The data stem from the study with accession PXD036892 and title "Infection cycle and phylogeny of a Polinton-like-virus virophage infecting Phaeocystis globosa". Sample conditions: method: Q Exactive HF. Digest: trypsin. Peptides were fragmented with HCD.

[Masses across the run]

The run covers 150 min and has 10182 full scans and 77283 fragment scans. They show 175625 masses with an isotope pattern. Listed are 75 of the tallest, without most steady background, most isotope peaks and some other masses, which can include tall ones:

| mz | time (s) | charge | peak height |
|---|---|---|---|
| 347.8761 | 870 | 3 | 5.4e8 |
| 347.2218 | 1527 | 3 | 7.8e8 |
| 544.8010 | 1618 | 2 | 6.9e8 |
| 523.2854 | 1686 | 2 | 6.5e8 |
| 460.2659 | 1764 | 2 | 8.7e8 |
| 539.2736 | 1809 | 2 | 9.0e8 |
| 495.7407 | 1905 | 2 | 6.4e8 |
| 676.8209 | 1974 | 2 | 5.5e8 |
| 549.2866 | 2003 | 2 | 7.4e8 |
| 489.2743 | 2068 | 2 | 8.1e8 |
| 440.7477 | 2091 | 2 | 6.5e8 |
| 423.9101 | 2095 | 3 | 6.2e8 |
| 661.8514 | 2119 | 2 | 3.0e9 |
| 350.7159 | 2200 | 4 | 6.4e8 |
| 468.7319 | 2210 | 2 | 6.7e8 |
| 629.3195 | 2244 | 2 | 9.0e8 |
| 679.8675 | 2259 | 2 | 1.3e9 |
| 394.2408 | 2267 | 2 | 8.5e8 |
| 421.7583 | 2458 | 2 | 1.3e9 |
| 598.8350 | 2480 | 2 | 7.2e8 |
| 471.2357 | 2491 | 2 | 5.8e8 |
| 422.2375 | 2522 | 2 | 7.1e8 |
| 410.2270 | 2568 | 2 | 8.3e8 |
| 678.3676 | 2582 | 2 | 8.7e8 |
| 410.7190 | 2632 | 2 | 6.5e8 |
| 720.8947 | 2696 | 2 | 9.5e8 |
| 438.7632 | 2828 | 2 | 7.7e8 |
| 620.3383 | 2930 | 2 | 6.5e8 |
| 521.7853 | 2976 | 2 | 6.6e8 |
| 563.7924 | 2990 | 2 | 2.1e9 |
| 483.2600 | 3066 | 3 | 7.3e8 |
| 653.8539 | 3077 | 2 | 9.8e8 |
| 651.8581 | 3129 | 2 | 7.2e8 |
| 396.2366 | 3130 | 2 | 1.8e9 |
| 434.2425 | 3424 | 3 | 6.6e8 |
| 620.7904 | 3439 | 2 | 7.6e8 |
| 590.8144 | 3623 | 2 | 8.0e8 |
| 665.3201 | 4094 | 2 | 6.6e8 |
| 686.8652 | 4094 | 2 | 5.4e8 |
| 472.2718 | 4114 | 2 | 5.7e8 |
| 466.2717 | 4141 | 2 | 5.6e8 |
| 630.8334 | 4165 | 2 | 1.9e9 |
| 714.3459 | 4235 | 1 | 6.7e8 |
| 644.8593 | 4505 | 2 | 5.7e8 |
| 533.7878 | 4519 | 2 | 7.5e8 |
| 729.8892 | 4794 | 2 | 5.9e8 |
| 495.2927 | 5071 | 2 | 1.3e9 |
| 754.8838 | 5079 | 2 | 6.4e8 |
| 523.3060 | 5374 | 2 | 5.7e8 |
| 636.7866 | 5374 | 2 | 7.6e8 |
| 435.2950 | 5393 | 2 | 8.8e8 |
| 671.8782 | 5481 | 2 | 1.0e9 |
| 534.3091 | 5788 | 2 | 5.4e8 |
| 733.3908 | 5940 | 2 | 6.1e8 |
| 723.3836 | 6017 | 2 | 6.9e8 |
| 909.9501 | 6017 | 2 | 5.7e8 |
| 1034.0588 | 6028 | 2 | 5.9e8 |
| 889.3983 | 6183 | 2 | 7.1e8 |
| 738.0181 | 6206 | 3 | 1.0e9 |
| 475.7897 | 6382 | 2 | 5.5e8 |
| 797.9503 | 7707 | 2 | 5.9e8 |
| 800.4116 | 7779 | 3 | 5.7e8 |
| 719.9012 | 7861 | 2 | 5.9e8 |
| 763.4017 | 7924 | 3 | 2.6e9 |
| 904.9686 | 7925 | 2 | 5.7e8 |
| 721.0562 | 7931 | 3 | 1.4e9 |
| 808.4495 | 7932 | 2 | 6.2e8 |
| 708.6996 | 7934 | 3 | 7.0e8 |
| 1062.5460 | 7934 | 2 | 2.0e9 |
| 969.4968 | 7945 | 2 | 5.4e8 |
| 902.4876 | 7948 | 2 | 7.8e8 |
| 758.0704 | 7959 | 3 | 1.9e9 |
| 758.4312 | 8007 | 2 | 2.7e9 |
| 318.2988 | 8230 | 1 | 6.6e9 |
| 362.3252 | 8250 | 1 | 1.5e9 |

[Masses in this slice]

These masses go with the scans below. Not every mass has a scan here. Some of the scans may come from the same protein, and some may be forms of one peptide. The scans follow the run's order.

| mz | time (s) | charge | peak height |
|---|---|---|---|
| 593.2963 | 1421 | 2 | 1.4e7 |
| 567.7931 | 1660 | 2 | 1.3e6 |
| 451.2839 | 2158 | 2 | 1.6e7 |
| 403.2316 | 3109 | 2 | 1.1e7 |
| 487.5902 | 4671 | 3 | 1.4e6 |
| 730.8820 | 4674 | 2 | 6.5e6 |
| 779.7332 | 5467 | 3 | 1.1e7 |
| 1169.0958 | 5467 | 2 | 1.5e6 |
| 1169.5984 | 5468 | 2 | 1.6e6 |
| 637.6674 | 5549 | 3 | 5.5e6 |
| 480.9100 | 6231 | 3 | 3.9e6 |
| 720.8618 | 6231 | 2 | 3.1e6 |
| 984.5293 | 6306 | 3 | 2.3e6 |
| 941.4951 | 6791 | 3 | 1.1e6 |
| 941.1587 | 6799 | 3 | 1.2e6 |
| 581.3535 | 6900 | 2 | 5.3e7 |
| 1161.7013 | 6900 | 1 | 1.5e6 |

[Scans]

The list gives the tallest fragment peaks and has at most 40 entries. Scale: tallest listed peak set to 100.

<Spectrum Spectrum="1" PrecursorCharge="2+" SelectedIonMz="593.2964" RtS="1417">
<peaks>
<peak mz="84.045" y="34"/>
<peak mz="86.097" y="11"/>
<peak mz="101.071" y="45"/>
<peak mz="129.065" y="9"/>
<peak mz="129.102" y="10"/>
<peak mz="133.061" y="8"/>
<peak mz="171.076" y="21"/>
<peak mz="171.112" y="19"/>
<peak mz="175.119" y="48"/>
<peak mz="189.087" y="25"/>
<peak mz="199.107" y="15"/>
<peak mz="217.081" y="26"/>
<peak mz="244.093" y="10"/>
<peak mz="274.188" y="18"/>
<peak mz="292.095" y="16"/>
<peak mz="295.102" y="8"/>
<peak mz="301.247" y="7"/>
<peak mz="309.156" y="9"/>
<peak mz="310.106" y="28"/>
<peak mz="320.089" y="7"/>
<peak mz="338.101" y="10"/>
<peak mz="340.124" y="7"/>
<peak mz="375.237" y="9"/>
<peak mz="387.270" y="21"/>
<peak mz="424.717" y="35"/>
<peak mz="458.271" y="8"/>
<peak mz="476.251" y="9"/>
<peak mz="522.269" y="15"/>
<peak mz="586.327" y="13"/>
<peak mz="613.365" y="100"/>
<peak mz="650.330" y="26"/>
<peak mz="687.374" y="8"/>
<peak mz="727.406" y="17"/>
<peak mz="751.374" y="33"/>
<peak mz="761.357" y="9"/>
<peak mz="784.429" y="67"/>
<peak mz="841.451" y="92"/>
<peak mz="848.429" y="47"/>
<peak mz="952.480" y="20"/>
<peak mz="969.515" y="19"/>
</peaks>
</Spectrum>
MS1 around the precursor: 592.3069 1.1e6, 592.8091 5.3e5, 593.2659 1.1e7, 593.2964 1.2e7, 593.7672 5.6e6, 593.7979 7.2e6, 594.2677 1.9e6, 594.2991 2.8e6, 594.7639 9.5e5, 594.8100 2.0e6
First choice: TDQGGNPELVR - 99%
Annotated peaks: 175.119 (y1 +R); 274.188 (y2 +V); 387.270 (y3 +L); 613.365 (y5 +PE); 727.406 (y6 +N); 784.429 (y7 +G); 841.451 (y8 +G); 969.515 (y9 +Q); 217.081 (b2 +TD); 952.480 (y9-NH3); 476.251 (y9-H2O++); 189.087 (a2); 244.093 (internal DQ); 84.045 (Imm-E-H2O); 86.097 (Imm-L/I); 101.071 (Imm-Q)

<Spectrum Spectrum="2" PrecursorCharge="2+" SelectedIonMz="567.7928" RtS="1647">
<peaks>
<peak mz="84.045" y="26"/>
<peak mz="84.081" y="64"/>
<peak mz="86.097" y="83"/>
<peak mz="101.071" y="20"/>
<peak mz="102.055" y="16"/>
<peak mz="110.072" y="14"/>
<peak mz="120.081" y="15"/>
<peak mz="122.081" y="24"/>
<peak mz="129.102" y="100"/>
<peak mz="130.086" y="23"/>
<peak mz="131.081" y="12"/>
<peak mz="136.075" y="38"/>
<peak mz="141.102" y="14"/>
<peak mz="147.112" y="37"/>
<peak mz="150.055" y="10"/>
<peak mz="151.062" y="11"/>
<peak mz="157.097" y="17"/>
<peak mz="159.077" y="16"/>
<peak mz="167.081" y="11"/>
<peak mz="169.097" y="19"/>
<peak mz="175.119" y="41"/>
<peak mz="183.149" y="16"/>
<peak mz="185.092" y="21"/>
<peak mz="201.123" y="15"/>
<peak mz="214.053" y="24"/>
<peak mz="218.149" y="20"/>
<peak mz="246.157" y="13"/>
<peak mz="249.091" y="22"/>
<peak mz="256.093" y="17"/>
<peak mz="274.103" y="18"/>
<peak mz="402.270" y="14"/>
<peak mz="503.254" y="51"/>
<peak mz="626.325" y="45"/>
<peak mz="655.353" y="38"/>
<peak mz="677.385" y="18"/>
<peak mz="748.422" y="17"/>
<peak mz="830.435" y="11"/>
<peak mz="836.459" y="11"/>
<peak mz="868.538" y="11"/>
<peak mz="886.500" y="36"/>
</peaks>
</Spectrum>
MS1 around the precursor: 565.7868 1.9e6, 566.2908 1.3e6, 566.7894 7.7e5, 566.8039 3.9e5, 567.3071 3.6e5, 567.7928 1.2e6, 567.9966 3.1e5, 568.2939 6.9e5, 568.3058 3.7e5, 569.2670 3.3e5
First choice: TM[+15.9949]GEQAVALAK - 90%
Annotated peaks: 147.112 (y1 +K); 218.149 (y2 +A); 402.270 (y4 +AL); 886.500 (y9); 249.091 (b2 +TM[+15.9949]); 129.102 (y1-H2O); 130.086 (y1-NH3); 201.123 (y2-NH3); 185.092 (b2-CH4SO); 84.045 (Imm-E-H2O); 84.081 (Imm-K-NH3); 86.097 (Imm-L/I); 101.071 (Imm-Q); 102.055 (Imm-E)

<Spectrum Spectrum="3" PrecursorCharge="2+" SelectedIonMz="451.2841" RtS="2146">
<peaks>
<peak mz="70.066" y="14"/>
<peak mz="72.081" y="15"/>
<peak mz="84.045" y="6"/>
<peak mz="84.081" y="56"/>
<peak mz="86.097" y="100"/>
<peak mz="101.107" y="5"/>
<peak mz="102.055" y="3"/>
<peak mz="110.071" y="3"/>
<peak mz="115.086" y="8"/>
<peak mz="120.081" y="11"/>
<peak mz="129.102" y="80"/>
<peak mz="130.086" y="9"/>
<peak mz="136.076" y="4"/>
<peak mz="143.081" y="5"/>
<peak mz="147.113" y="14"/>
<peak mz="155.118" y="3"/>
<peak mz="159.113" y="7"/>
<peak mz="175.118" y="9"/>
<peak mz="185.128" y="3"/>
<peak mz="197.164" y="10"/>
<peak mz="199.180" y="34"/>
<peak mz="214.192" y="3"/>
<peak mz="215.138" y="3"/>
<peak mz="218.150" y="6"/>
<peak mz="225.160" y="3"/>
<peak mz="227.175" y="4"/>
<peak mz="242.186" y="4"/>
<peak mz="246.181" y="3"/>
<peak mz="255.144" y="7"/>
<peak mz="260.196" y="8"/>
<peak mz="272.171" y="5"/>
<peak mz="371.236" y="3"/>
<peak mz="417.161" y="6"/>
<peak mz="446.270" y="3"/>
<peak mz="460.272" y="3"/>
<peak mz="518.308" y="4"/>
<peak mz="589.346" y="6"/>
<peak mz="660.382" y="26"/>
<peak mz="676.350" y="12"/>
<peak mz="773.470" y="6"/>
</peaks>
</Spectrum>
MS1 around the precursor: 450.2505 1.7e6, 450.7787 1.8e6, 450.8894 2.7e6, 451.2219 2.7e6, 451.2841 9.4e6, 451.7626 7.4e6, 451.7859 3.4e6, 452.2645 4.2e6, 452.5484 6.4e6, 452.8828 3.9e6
First choice: KIAAFVPR - 99%
Annotated peaks: 175.118 (y1 +R); 272.171 (y2 +P); 371.236 (y3 +V); 518.308 (y4 +F); 589.346 (y5 +A); 660.382 (y6 +A); 773.470 (y7 +I); 242.186 (b2 +KI); 255.144 (y2-NH3); 225.160 (b2-NH3); 101.107 (a1); 214.192 (a2); 115.086 (internal AA-CO); 143.081 (internal AA); 185.128 (internal IA); 70.066 (Imm-P); 72.081 (Imm-V); 84.081 (Imm-K-NH3); 86.097 (Imm-L/I); 120.081 (Imm-F)

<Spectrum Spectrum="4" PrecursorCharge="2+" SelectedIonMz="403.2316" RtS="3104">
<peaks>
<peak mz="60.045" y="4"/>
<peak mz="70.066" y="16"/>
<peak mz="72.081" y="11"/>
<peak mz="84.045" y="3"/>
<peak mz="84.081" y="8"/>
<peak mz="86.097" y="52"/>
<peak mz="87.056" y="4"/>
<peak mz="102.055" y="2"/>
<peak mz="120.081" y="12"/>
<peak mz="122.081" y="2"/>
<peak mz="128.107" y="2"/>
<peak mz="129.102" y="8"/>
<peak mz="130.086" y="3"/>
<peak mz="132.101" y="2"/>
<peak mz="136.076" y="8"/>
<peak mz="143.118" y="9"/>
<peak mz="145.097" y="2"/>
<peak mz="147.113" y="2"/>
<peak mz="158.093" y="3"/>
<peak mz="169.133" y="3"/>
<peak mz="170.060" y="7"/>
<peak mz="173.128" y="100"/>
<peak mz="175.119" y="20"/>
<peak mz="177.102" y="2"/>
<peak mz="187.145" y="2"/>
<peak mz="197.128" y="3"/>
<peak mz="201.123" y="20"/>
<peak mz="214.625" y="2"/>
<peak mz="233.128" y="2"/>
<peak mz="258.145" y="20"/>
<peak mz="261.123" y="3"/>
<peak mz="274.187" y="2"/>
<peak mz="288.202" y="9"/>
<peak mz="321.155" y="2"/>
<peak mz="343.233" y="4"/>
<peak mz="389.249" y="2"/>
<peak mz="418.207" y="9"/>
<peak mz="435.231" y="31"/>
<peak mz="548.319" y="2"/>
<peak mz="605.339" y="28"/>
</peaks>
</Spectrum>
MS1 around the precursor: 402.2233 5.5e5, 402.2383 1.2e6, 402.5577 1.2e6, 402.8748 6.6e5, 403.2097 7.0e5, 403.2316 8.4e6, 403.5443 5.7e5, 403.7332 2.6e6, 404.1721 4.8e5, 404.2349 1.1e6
First choice: SLGIPYR - 95%
Annotated peaks: 175.119 (y1 +R); 435.231 (y3 +PY); 548.319 (y4 +I); 605.339 (y5 +G); 201.123 (b2 +SL); 258.145 (b3 +G); 158.093 (y1-NH3); 321.155 (y2-NH3); 418.207 (y3-NH3); 60.045 (a1); 173.128 (a2); 233.128 (internal PY-CO); 261.123 (internal PY); 70.066 (Imm-P); 86.097 (Imm-L/I); 136.076 (Imm-Y)

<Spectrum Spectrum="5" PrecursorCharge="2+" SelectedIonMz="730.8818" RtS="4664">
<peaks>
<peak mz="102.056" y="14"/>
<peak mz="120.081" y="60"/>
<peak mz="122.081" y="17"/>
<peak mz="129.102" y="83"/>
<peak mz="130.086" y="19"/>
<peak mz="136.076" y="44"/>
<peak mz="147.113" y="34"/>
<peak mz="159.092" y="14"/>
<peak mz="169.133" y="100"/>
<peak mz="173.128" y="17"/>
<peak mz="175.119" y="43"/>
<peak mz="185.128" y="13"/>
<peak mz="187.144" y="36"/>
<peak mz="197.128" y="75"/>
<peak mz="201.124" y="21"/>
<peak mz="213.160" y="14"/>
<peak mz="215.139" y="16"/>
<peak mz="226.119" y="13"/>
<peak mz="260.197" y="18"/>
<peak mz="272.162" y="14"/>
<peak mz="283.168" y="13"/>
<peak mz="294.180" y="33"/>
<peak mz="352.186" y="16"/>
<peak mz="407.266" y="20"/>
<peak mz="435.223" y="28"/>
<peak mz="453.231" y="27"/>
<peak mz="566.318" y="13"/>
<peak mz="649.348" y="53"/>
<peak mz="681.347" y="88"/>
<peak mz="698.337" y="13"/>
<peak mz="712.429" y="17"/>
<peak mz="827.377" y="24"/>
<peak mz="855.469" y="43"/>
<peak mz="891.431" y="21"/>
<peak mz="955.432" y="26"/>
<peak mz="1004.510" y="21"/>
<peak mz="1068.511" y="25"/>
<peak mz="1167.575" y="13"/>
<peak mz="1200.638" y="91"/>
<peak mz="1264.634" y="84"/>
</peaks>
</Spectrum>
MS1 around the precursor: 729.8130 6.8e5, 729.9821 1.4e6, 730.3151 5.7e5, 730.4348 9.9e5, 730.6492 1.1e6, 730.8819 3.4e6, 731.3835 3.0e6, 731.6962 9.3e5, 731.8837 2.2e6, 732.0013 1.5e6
First choice: VPPVLQEYM[+15.9949]GGVR - 99%
Annotated peaks: 175.119 (y1 +R); 698.337 (y6); 827.377 (y7 +E); 955.432 (y8 +Q); 1068.511 (y9 +L); 1167.575 (y10 +V); 1264.634 (y11 +P); 681.347 (y12++ +P); 197.128 (b2 +VP); 294.180 (b3 +P); 891.431 (y8-CH4SO); 1004.510 (y9-CH4SO); 1200.638 (y11-CH4SO); 649.348 (y12-CH4SO++); 169.133 (a2); 213.160 (internal VL); 407.266 (internal PPVL); 102.056 (Imm-E); 136.076 (Imm-Y)

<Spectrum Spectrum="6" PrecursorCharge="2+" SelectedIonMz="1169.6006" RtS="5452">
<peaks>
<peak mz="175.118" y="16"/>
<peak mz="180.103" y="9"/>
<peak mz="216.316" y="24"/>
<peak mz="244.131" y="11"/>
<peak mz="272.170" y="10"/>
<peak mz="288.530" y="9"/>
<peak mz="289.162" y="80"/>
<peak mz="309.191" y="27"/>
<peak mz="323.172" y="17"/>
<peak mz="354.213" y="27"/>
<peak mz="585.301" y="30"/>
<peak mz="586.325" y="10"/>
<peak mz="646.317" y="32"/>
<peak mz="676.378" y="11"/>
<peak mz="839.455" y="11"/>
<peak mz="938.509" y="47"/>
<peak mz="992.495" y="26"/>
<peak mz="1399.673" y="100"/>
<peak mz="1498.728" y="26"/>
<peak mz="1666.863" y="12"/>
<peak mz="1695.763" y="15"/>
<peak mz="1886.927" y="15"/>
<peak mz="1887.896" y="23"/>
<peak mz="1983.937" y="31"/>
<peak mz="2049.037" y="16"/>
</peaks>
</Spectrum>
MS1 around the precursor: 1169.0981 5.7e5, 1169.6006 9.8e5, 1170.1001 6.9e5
First choice: KGPAPPQYVPTQAQLDELDGGR as its M+1 isotope - 90%
Annotated peaks: 175.118 (y1 +R); 289.162 (y3 +GG); 646.317 (y6 +ELD); 1399.673 (y13); 1498.728 (y14 +V); 1886.927 (y17 +PQY); 992.495 (y18++ +P); 354.213 (b4); 676.378 (b7 +PPQ); 839.455 (b8 +Y); 938.509 (b9 +V); 2049.037 (b19); 323.172 (internal PPQ); 585.301 (internal PPQYV)

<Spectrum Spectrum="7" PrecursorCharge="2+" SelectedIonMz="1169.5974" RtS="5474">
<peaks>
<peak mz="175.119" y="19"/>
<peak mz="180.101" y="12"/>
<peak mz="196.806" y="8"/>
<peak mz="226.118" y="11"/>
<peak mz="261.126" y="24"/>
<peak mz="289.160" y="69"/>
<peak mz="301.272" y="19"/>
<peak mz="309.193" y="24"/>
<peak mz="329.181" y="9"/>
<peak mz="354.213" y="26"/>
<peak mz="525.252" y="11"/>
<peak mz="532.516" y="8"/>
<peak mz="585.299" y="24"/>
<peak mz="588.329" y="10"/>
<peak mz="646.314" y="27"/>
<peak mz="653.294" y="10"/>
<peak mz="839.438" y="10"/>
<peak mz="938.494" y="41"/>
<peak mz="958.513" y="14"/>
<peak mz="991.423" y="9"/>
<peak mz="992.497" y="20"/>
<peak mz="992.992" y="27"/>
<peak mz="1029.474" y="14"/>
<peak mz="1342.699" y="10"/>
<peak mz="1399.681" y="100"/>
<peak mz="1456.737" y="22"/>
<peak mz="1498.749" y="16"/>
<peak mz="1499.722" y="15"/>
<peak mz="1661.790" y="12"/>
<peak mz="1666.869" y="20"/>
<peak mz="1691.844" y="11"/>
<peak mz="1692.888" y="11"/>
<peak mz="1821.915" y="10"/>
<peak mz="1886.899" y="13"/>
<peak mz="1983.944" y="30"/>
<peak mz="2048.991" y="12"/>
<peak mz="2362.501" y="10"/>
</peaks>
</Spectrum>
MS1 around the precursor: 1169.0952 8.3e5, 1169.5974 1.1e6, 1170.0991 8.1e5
First choice: KGPAPPQYVPTQAQLDELDGGR as its M+1 isotope - 90%
Annotated peaks: 175.119 (y1 +R); 289.160 (y3 +GG); 646.314 (y6 +ELD); 1399.681 (y13); 1498.749 (y14 +V); 1661.790 (y15 +Y); 1886.899 (y17 +PQ); 1983.944 (y18 +P); 992.497 (y18++); 354.213 (b4); 839.438 (b8); 938.494 (b9 +V); 1691.844 (b16); 2048.991 (b19 +ELD); 958.513 (b18-H2O++); 226.118 (internal PQ); 585.299 (internal PPQYV); 992.992 (y18++ isotope)

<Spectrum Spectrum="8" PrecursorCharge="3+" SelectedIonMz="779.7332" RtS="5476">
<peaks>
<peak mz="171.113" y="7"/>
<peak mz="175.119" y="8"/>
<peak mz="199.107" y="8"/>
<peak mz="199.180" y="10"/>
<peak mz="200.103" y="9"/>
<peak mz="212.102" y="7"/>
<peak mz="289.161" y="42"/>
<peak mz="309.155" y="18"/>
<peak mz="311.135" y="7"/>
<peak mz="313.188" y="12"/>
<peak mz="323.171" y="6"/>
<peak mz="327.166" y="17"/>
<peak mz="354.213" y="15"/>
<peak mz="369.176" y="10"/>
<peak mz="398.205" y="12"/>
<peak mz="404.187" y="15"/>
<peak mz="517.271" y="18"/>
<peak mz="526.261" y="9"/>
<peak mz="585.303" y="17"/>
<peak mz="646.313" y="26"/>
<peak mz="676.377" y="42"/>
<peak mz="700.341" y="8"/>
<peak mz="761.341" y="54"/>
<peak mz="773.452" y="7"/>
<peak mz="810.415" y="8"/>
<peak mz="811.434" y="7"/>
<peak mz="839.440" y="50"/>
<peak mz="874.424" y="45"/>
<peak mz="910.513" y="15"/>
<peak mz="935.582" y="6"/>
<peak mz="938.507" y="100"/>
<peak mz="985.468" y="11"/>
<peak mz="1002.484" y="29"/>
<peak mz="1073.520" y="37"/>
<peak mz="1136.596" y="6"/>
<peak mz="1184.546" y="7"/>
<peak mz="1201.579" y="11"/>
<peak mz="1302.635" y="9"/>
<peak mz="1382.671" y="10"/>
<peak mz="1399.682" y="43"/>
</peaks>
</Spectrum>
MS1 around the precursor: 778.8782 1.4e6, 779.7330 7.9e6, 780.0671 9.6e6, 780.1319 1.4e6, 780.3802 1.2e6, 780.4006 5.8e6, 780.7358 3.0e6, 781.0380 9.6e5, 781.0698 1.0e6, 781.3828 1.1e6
First choice: KGPAPPQYVPTQAQLDELDGGR - 99%
Annotated peaks: 175.119 (y1 +R); 289.161 (y3 +GG); 404.187 (y4 +D); 517.271 (y5 +L); 646.313 (y6 +E); 761.341 (y7 +D); 874.424 (y8 +L); 1002.484 (y9 +Q); 1073.520 (y10 +A); 1201.579 (y11 +Q); 1302.635 (y12 +T); 1399.682 (y13 +P); 700.341 (y13++); 354.213 (b4); 676.377 (b7 +PPQ); 839.440 (b8 +Y); 938.507 (b9 +V); 1184.546 (y11-NH3); 910.513 (a9); 171.113 (internal PT-CO); 199.107 (internal PT); 200.103 (internal QA); 309.155 (internal PTQ-H2O); 313.188 (internal AQL); 323.171 (internal PPQ); 327.166 (internal PTQ); 398.205 (internal PTQA); 526.261 (internal PTQAQ); 585.303 (internal PPQYV)

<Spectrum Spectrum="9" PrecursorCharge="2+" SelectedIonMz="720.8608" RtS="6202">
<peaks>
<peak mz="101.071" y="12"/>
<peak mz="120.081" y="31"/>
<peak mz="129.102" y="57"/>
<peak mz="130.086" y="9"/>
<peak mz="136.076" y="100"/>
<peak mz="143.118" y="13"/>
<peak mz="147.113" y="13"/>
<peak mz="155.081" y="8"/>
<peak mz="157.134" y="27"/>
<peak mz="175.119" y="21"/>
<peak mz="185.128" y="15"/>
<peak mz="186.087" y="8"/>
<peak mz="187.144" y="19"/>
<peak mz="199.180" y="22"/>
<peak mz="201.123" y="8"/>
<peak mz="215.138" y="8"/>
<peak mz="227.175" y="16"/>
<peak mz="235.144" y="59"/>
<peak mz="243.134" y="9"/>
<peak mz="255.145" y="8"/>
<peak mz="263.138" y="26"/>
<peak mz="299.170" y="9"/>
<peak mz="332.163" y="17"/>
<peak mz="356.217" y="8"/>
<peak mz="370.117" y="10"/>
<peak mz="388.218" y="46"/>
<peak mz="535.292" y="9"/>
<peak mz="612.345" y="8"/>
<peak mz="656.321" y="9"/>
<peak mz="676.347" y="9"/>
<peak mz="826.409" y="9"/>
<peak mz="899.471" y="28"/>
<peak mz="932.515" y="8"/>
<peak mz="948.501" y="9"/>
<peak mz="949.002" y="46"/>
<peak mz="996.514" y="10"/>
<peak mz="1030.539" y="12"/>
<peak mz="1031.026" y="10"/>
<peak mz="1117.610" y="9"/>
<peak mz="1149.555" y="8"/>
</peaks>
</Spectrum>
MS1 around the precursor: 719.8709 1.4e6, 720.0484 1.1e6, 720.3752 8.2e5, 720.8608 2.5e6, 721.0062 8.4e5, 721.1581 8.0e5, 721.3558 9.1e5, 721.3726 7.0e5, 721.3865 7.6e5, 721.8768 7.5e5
First choice: KYDLEAWFPGSK - 90%
Annotated peaks: 147.113 (y1 +K); 388.218 (y4 +PGS); 535.292 (y5 +F); 1149.555 (y10); 129.102 (y1-H2O); 130.086 (y1-NH3); 120.081 (Imm-F); 136.076 (Imm-Y)

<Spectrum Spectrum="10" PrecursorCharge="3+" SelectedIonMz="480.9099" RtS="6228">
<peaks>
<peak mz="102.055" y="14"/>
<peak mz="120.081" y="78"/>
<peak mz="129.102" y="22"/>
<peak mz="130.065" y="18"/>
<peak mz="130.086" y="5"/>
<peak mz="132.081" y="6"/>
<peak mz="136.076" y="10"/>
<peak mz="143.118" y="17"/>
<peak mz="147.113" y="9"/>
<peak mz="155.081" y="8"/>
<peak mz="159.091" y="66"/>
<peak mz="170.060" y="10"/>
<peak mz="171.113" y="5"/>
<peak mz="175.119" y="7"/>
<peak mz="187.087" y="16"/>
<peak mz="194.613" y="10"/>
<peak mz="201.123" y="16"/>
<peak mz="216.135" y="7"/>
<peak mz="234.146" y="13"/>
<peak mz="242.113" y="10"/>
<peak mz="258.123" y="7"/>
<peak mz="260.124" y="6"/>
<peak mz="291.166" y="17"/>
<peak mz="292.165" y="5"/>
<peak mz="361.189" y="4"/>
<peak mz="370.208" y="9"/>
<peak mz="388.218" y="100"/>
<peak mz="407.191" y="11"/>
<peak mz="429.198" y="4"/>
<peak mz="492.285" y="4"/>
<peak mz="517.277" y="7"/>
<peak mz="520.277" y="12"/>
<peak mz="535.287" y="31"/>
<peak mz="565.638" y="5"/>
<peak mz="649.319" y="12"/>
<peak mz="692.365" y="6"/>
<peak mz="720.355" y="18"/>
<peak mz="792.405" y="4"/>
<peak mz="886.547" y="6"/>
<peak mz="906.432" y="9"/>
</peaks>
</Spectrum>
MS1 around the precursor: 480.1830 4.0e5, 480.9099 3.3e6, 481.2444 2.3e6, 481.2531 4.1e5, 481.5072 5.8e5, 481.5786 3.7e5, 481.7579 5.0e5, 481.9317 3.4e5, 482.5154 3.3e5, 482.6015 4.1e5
Same neutral mass as scan 9, in a different charge state and at about the same time. Shared peaks include that scan's y1, y4 and y5.
First choice: KYDLEAWFPGSK - 99%
Annotated peaks: 147.113 (y1 +K); 234.146 (y2 +S); 291.166 (y3 +G); 388.218 (y4 +P); 194.613 (y4++); 535.287 (y5 +F); 361.189 (y6++ +W); 792.405 (y7 +A); 292.165 (b2 +KY); 407.191 (b3 +D); 520.277 (b4 +L); 649.319 (b5 +E); 720.355 (b6 +A); 906.432 (b7 +W); 129.102 (y1-H2O); 130.086 (y1-NH3); 216.135 (y2-H2O); 370.208 (y4-H2O); 517.277 (y5-H2O); 155.081 (internal PG); 242.113 (internal PGS); 258.123 (internal AW); 429.198 (internal DLEA); 102.055 (Imm-E); 120.081 (Imm-F); 136.076 (Imm-Y); 159.091 (Imm-W)

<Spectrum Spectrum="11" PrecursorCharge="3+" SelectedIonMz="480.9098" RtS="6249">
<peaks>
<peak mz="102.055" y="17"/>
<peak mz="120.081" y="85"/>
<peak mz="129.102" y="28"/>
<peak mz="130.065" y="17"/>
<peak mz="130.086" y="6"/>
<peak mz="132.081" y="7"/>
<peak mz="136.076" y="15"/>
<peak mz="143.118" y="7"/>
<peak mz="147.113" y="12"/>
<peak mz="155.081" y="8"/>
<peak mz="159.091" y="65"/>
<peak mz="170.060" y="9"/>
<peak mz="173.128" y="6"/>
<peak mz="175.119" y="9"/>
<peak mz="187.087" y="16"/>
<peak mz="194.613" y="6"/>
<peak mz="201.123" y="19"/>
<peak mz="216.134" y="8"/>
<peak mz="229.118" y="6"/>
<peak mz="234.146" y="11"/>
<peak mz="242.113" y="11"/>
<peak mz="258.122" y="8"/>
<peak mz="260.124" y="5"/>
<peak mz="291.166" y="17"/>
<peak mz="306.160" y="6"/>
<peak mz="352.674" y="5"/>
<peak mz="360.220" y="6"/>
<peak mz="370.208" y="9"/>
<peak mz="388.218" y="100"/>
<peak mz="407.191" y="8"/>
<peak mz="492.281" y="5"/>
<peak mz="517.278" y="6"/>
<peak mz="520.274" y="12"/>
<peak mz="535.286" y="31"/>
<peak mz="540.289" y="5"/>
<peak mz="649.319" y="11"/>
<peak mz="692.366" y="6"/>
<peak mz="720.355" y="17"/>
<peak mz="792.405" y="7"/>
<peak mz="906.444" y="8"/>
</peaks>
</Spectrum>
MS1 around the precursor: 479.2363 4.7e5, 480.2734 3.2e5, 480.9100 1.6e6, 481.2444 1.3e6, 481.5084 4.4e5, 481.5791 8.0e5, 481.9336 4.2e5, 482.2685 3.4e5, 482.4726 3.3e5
Same precursor as scan 10 and at about the same time. The peaks in common include scan 10's b7, y1, y2, y3, y4, y4++, y5 and y7.
First choice: KYDLEAWFPGSK - 99%
Annotated peaks: 147.113 (y1 +K); 234.146 (y2 +S); 291.166 (y3 +G); 388.218 (y4 +P); 194.613 (y4++); 535.286 (y5 +F); 792.405 (y7 +AW); 407.191 (b3 +KYD); 520.274 (b4 +L); 649.319 (b5 +E); 720.355 (b6 +A); 906.444 (b7 +W); 129.102 (y1-H2O); 130.086 (y1-NH3); 216.134 (y2-H2O); 370.208 (y4-H2O); 517.278 (y5-H2O); 352.674 (y6-NH3++); 492.281 (a4); 155.081 (internal PG); 201.123 (internal DL-CO); 229.118 (internal DL); 242.113 (internal PGS); 258.122 (internal AW); 102.055 (Imm-E); 120.081 (Imm-F); 136.076 (Imm-Y); 159.091 (Imm-W)

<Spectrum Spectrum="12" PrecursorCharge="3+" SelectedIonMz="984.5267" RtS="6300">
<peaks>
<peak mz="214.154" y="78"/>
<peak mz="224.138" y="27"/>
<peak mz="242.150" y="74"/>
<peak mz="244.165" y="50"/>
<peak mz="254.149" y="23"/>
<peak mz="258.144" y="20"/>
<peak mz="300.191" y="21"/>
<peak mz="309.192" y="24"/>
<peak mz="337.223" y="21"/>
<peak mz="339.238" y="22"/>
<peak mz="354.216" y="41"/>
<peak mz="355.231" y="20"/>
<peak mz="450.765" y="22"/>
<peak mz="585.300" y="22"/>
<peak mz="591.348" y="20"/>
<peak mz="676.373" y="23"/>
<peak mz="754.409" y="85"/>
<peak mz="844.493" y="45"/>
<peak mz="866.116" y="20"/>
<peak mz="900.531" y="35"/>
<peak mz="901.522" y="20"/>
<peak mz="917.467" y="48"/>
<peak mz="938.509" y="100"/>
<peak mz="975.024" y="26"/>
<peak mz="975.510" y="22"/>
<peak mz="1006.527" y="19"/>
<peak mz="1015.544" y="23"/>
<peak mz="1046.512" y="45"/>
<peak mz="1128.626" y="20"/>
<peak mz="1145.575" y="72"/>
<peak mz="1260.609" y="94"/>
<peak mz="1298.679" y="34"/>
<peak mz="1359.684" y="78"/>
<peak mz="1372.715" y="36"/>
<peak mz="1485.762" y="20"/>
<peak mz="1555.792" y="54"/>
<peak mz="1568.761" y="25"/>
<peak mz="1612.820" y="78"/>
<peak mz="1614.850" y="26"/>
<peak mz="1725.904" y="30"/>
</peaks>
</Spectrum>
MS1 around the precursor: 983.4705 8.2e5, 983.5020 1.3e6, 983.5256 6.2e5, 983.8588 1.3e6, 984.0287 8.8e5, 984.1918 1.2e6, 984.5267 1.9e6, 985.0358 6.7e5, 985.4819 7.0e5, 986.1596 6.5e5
First choice: KGPAPPQYVPTQAQLDELDGGRLELQK as its M+3 isotope - 80%; or KGPAPPQYVPTQAQ[+0.9840]LDELDGGRLELQK as its M+2 isotope - 5%; or anything else - 15%
A deamidated peptide is hard to tell from a heavier isotope of the unmodified one.
Annotated peaks (first sequence): 900.531 (y8); 450.765 (y8++); 1015.544 (y9 +D); 1128.626 (y10 +L); 1372.715 (y12 +DE); 1485.762 (y13 +L); 354.216 (b4); 676.373 (b7 +PPQ); 938.509 (b9 +YV); 258.144 (y2-NH3); 585.300 (internal PPQYV)

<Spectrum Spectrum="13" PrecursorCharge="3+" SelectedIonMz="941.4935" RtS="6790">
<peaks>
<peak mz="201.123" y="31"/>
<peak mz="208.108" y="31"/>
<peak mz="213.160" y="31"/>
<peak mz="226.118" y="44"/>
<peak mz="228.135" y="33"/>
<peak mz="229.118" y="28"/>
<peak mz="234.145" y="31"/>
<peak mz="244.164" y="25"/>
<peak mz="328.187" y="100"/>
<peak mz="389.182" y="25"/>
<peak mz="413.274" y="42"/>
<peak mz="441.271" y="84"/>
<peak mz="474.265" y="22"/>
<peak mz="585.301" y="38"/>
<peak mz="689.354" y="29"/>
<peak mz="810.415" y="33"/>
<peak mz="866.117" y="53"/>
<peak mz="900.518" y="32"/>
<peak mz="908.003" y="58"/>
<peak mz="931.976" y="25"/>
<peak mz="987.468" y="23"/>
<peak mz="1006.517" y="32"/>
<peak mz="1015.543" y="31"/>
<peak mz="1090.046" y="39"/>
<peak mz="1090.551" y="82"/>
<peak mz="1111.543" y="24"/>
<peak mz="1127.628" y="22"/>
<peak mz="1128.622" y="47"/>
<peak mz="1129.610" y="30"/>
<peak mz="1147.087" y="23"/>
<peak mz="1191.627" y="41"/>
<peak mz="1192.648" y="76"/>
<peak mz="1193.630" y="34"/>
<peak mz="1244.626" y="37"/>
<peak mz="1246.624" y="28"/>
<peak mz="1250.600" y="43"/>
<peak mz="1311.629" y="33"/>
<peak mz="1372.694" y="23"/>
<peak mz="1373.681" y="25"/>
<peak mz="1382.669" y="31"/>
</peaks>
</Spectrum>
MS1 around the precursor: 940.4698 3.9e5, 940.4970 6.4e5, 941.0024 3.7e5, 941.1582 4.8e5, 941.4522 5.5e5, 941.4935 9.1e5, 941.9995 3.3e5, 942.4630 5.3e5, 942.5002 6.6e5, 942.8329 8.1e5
First choice: GPAPPQYVPTQAQLDELDGGRLELQK as its M+2 isotope - 55%; or anything else - 45%
Annotated peaks: 900.518 (y8); 1015.543 (y9 +D); 1128.622 (y10 +L); 1372.694 (y12 +DE); 226.118 (b3 +GPA); 810.415 (b8); 1373.681 (y25-NH3++); 208.108 (b3-H2O)

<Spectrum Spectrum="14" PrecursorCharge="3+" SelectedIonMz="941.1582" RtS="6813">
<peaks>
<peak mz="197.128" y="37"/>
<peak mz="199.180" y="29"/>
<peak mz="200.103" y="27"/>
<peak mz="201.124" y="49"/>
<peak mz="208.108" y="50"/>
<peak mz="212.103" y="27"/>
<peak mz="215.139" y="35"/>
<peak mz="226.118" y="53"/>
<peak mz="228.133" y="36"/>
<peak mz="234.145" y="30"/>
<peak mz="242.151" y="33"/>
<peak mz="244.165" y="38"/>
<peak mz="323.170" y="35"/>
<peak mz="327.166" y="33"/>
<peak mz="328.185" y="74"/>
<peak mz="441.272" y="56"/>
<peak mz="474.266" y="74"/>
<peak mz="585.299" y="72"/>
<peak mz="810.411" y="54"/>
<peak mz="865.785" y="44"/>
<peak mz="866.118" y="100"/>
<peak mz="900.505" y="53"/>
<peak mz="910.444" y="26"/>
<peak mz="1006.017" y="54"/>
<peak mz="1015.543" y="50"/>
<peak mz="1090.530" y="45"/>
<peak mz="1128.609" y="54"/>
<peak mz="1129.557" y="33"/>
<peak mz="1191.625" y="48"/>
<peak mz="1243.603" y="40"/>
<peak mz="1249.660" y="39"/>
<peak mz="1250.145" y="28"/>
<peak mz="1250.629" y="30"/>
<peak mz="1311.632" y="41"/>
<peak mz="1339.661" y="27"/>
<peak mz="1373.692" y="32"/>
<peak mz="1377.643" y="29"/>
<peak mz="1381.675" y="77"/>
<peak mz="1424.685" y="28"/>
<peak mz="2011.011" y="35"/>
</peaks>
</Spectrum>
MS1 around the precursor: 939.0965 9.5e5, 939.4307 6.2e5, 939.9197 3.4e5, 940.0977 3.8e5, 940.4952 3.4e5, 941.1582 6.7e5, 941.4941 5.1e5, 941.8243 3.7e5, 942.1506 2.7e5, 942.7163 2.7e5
First choice: GPAPPQYVPTQAQLDELDGGRLELQK as its M+1 isotope - 60%; or anything else - 40%
Annotated peaks: 1015.543 (y9); 2011.011 (y18); 1006.017 (y18++); 1249.660 (y22++); 865.785 (y23+++ +P); 226.118 (b3 +GPA); 323.170 (b4 +P); 810.411 (b8); 1373.692 (y25-NH3++); 208.108 (b3-H2O); 327.166 (internal PTQ); 585.299 (internal PPQYV); 866.118 (y23+++ isotope)

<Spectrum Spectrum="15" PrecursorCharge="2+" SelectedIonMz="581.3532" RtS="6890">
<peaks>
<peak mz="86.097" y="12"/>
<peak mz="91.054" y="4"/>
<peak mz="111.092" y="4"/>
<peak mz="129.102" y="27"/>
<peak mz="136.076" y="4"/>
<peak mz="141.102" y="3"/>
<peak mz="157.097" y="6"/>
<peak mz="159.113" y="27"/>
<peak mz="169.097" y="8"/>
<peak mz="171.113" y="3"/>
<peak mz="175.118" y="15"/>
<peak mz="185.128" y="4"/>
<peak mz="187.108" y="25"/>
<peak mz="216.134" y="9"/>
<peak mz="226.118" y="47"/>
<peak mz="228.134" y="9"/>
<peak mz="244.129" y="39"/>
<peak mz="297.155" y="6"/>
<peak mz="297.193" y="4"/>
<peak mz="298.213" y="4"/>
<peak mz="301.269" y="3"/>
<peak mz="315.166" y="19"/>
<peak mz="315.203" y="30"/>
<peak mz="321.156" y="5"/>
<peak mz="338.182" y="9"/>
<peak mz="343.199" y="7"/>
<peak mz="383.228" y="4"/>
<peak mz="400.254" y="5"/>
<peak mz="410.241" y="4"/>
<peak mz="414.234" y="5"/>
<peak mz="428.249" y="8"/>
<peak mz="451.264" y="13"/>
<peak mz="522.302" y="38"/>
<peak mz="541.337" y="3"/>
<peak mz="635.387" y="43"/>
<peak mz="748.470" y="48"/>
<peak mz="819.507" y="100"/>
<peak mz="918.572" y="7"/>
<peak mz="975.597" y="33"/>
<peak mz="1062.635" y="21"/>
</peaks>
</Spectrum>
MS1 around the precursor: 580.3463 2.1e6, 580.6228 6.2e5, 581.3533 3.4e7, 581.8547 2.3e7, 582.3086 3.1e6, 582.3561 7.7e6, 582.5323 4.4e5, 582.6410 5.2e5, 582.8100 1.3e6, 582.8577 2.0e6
First choice: VSGVALLALYR - 99%
Annotated peaks: 175.118 (y1 +R); 338.182 (y2 +Y); 451.264 (y3 +L); 522.302 (y4 +A); 635.387 (y5 +L); 748.470 (y6 +L); 819.507 (y7 +A); 918.572 (y8 +V); 975.597 (y9 +G); 1062.635 (y10 +S); 187.108 (b2 +VS); 244.129 (b3 +G); 343.199 (b4 +V); 414.234 (b5 +A); 321.156 (y2-NH3); 169.097 (b2-H2O); 226.118 (b3-H2O); 159.113 (a2); 216.134 (a3); 315.203 (a4); 129.102 (internal GV-CO); 157.097 (internal GV); 171.113 (internal VA); 185.128 (internal AL); 228.134 (internal GVA); 298.213 (internal ALL); 315.166 (internal SGVA); 86.097 (Imm-L/I); 136.076 (Imm-Y)

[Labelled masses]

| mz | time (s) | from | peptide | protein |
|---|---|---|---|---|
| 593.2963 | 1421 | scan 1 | TDQGGNPELVR | serine--tRNA ligase (A0A7S0F1D6) |
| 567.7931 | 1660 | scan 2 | TM[+15.9949]GEQAVALAK | ATP-grasp domain-containing protein (A0A7S0E914) |
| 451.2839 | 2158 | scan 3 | KIAAFVPR | Ribosomal protein S23 (A0A7S0I5F0) |
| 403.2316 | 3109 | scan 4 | SLGIPYR | serine--tRNA ligase (A0A7S0F1D6) |
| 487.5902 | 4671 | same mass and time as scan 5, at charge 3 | VPPVLQEYM[+15.9949]GGVR | serine--tRNA ligase (A0A7S0F1D6) |
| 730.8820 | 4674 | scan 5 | VPPVLQEYM[+15.9949]GGVR | serine--tRNA ligase (A0A7S0F1D6) |
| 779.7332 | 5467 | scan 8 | KGPAPPQYVPTQAQLDELDGGR | serine--tRNA ligase (A0A7S0F1D6) |
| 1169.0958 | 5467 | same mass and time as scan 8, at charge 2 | KGPAPPQYVPTQAQLDELDGGR | serine--tRNA ligase (A0A7S0F1D6) |
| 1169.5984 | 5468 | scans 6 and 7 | KGPAPPQYVPTQAQLDELDGGR as its M+1 isotope | serine--tRNA ligase (A0A7S0F1D6) |
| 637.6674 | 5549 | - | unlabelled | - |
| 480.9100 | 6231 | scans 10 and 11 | KYDLEAWFPGSK | serine--tRNA ligase (A0A7S0F1D6) |
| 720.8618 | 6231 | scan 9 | KYDLEAWFPGSK | serine--tRNA ligase (A0A7S0F1D6) |
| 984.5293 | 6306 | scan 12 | KGPAPPQYVPTQAQLDELDGGRLELQK as its M+3 isotope (uncertain) | serine--tRNA ligase (A0A7S0F1D6) |
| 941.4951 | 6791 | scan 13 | GPAPPQYVPTQAQLDELDGGRLELQK as its M+2 isotope (uncertain) | serine--tRNA ligase (A0A7S0F1D6), if the peptide is right |
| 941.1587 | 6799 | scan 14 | GPAPPQYVPTQAQLDELDGGRLELQK as its M+1 isotope (uncertain) | serine--tRNA ligase (A0A7S0F1D6), if the peptide is right |
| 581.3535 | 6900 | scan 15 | VSGVALLALYR | Ribosomal protein S23 (A0A7S0I5F0) |
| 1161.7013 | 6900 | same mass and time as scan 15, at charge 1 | VSGVALLALYR | Ribosomal protein S23 (A0A7S0I5F0) |

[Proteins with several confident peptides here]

- Scans 1, 4, 5, 6, 7, 8, 9, 10, 11 and 12: 6 peptides of serine--tRNA ligase (PANT1444_LOCUS15412, A0A7S0F1D6, Phaeocystis antarctica). These scans cover residues 9-19, 319-325, 341-352, 417-429 and 442-468 of its 508 residues. Scans 13 and 14 may belong here too.
- Scans 3 and 15: 2 peptides of Ribosomal protein S23 (PANT1444_LOCUS21077, A0A7S0I5F0, Phaeocystis antarctica). These scans cover residues 82-89 and 127-137 of its 145 residues.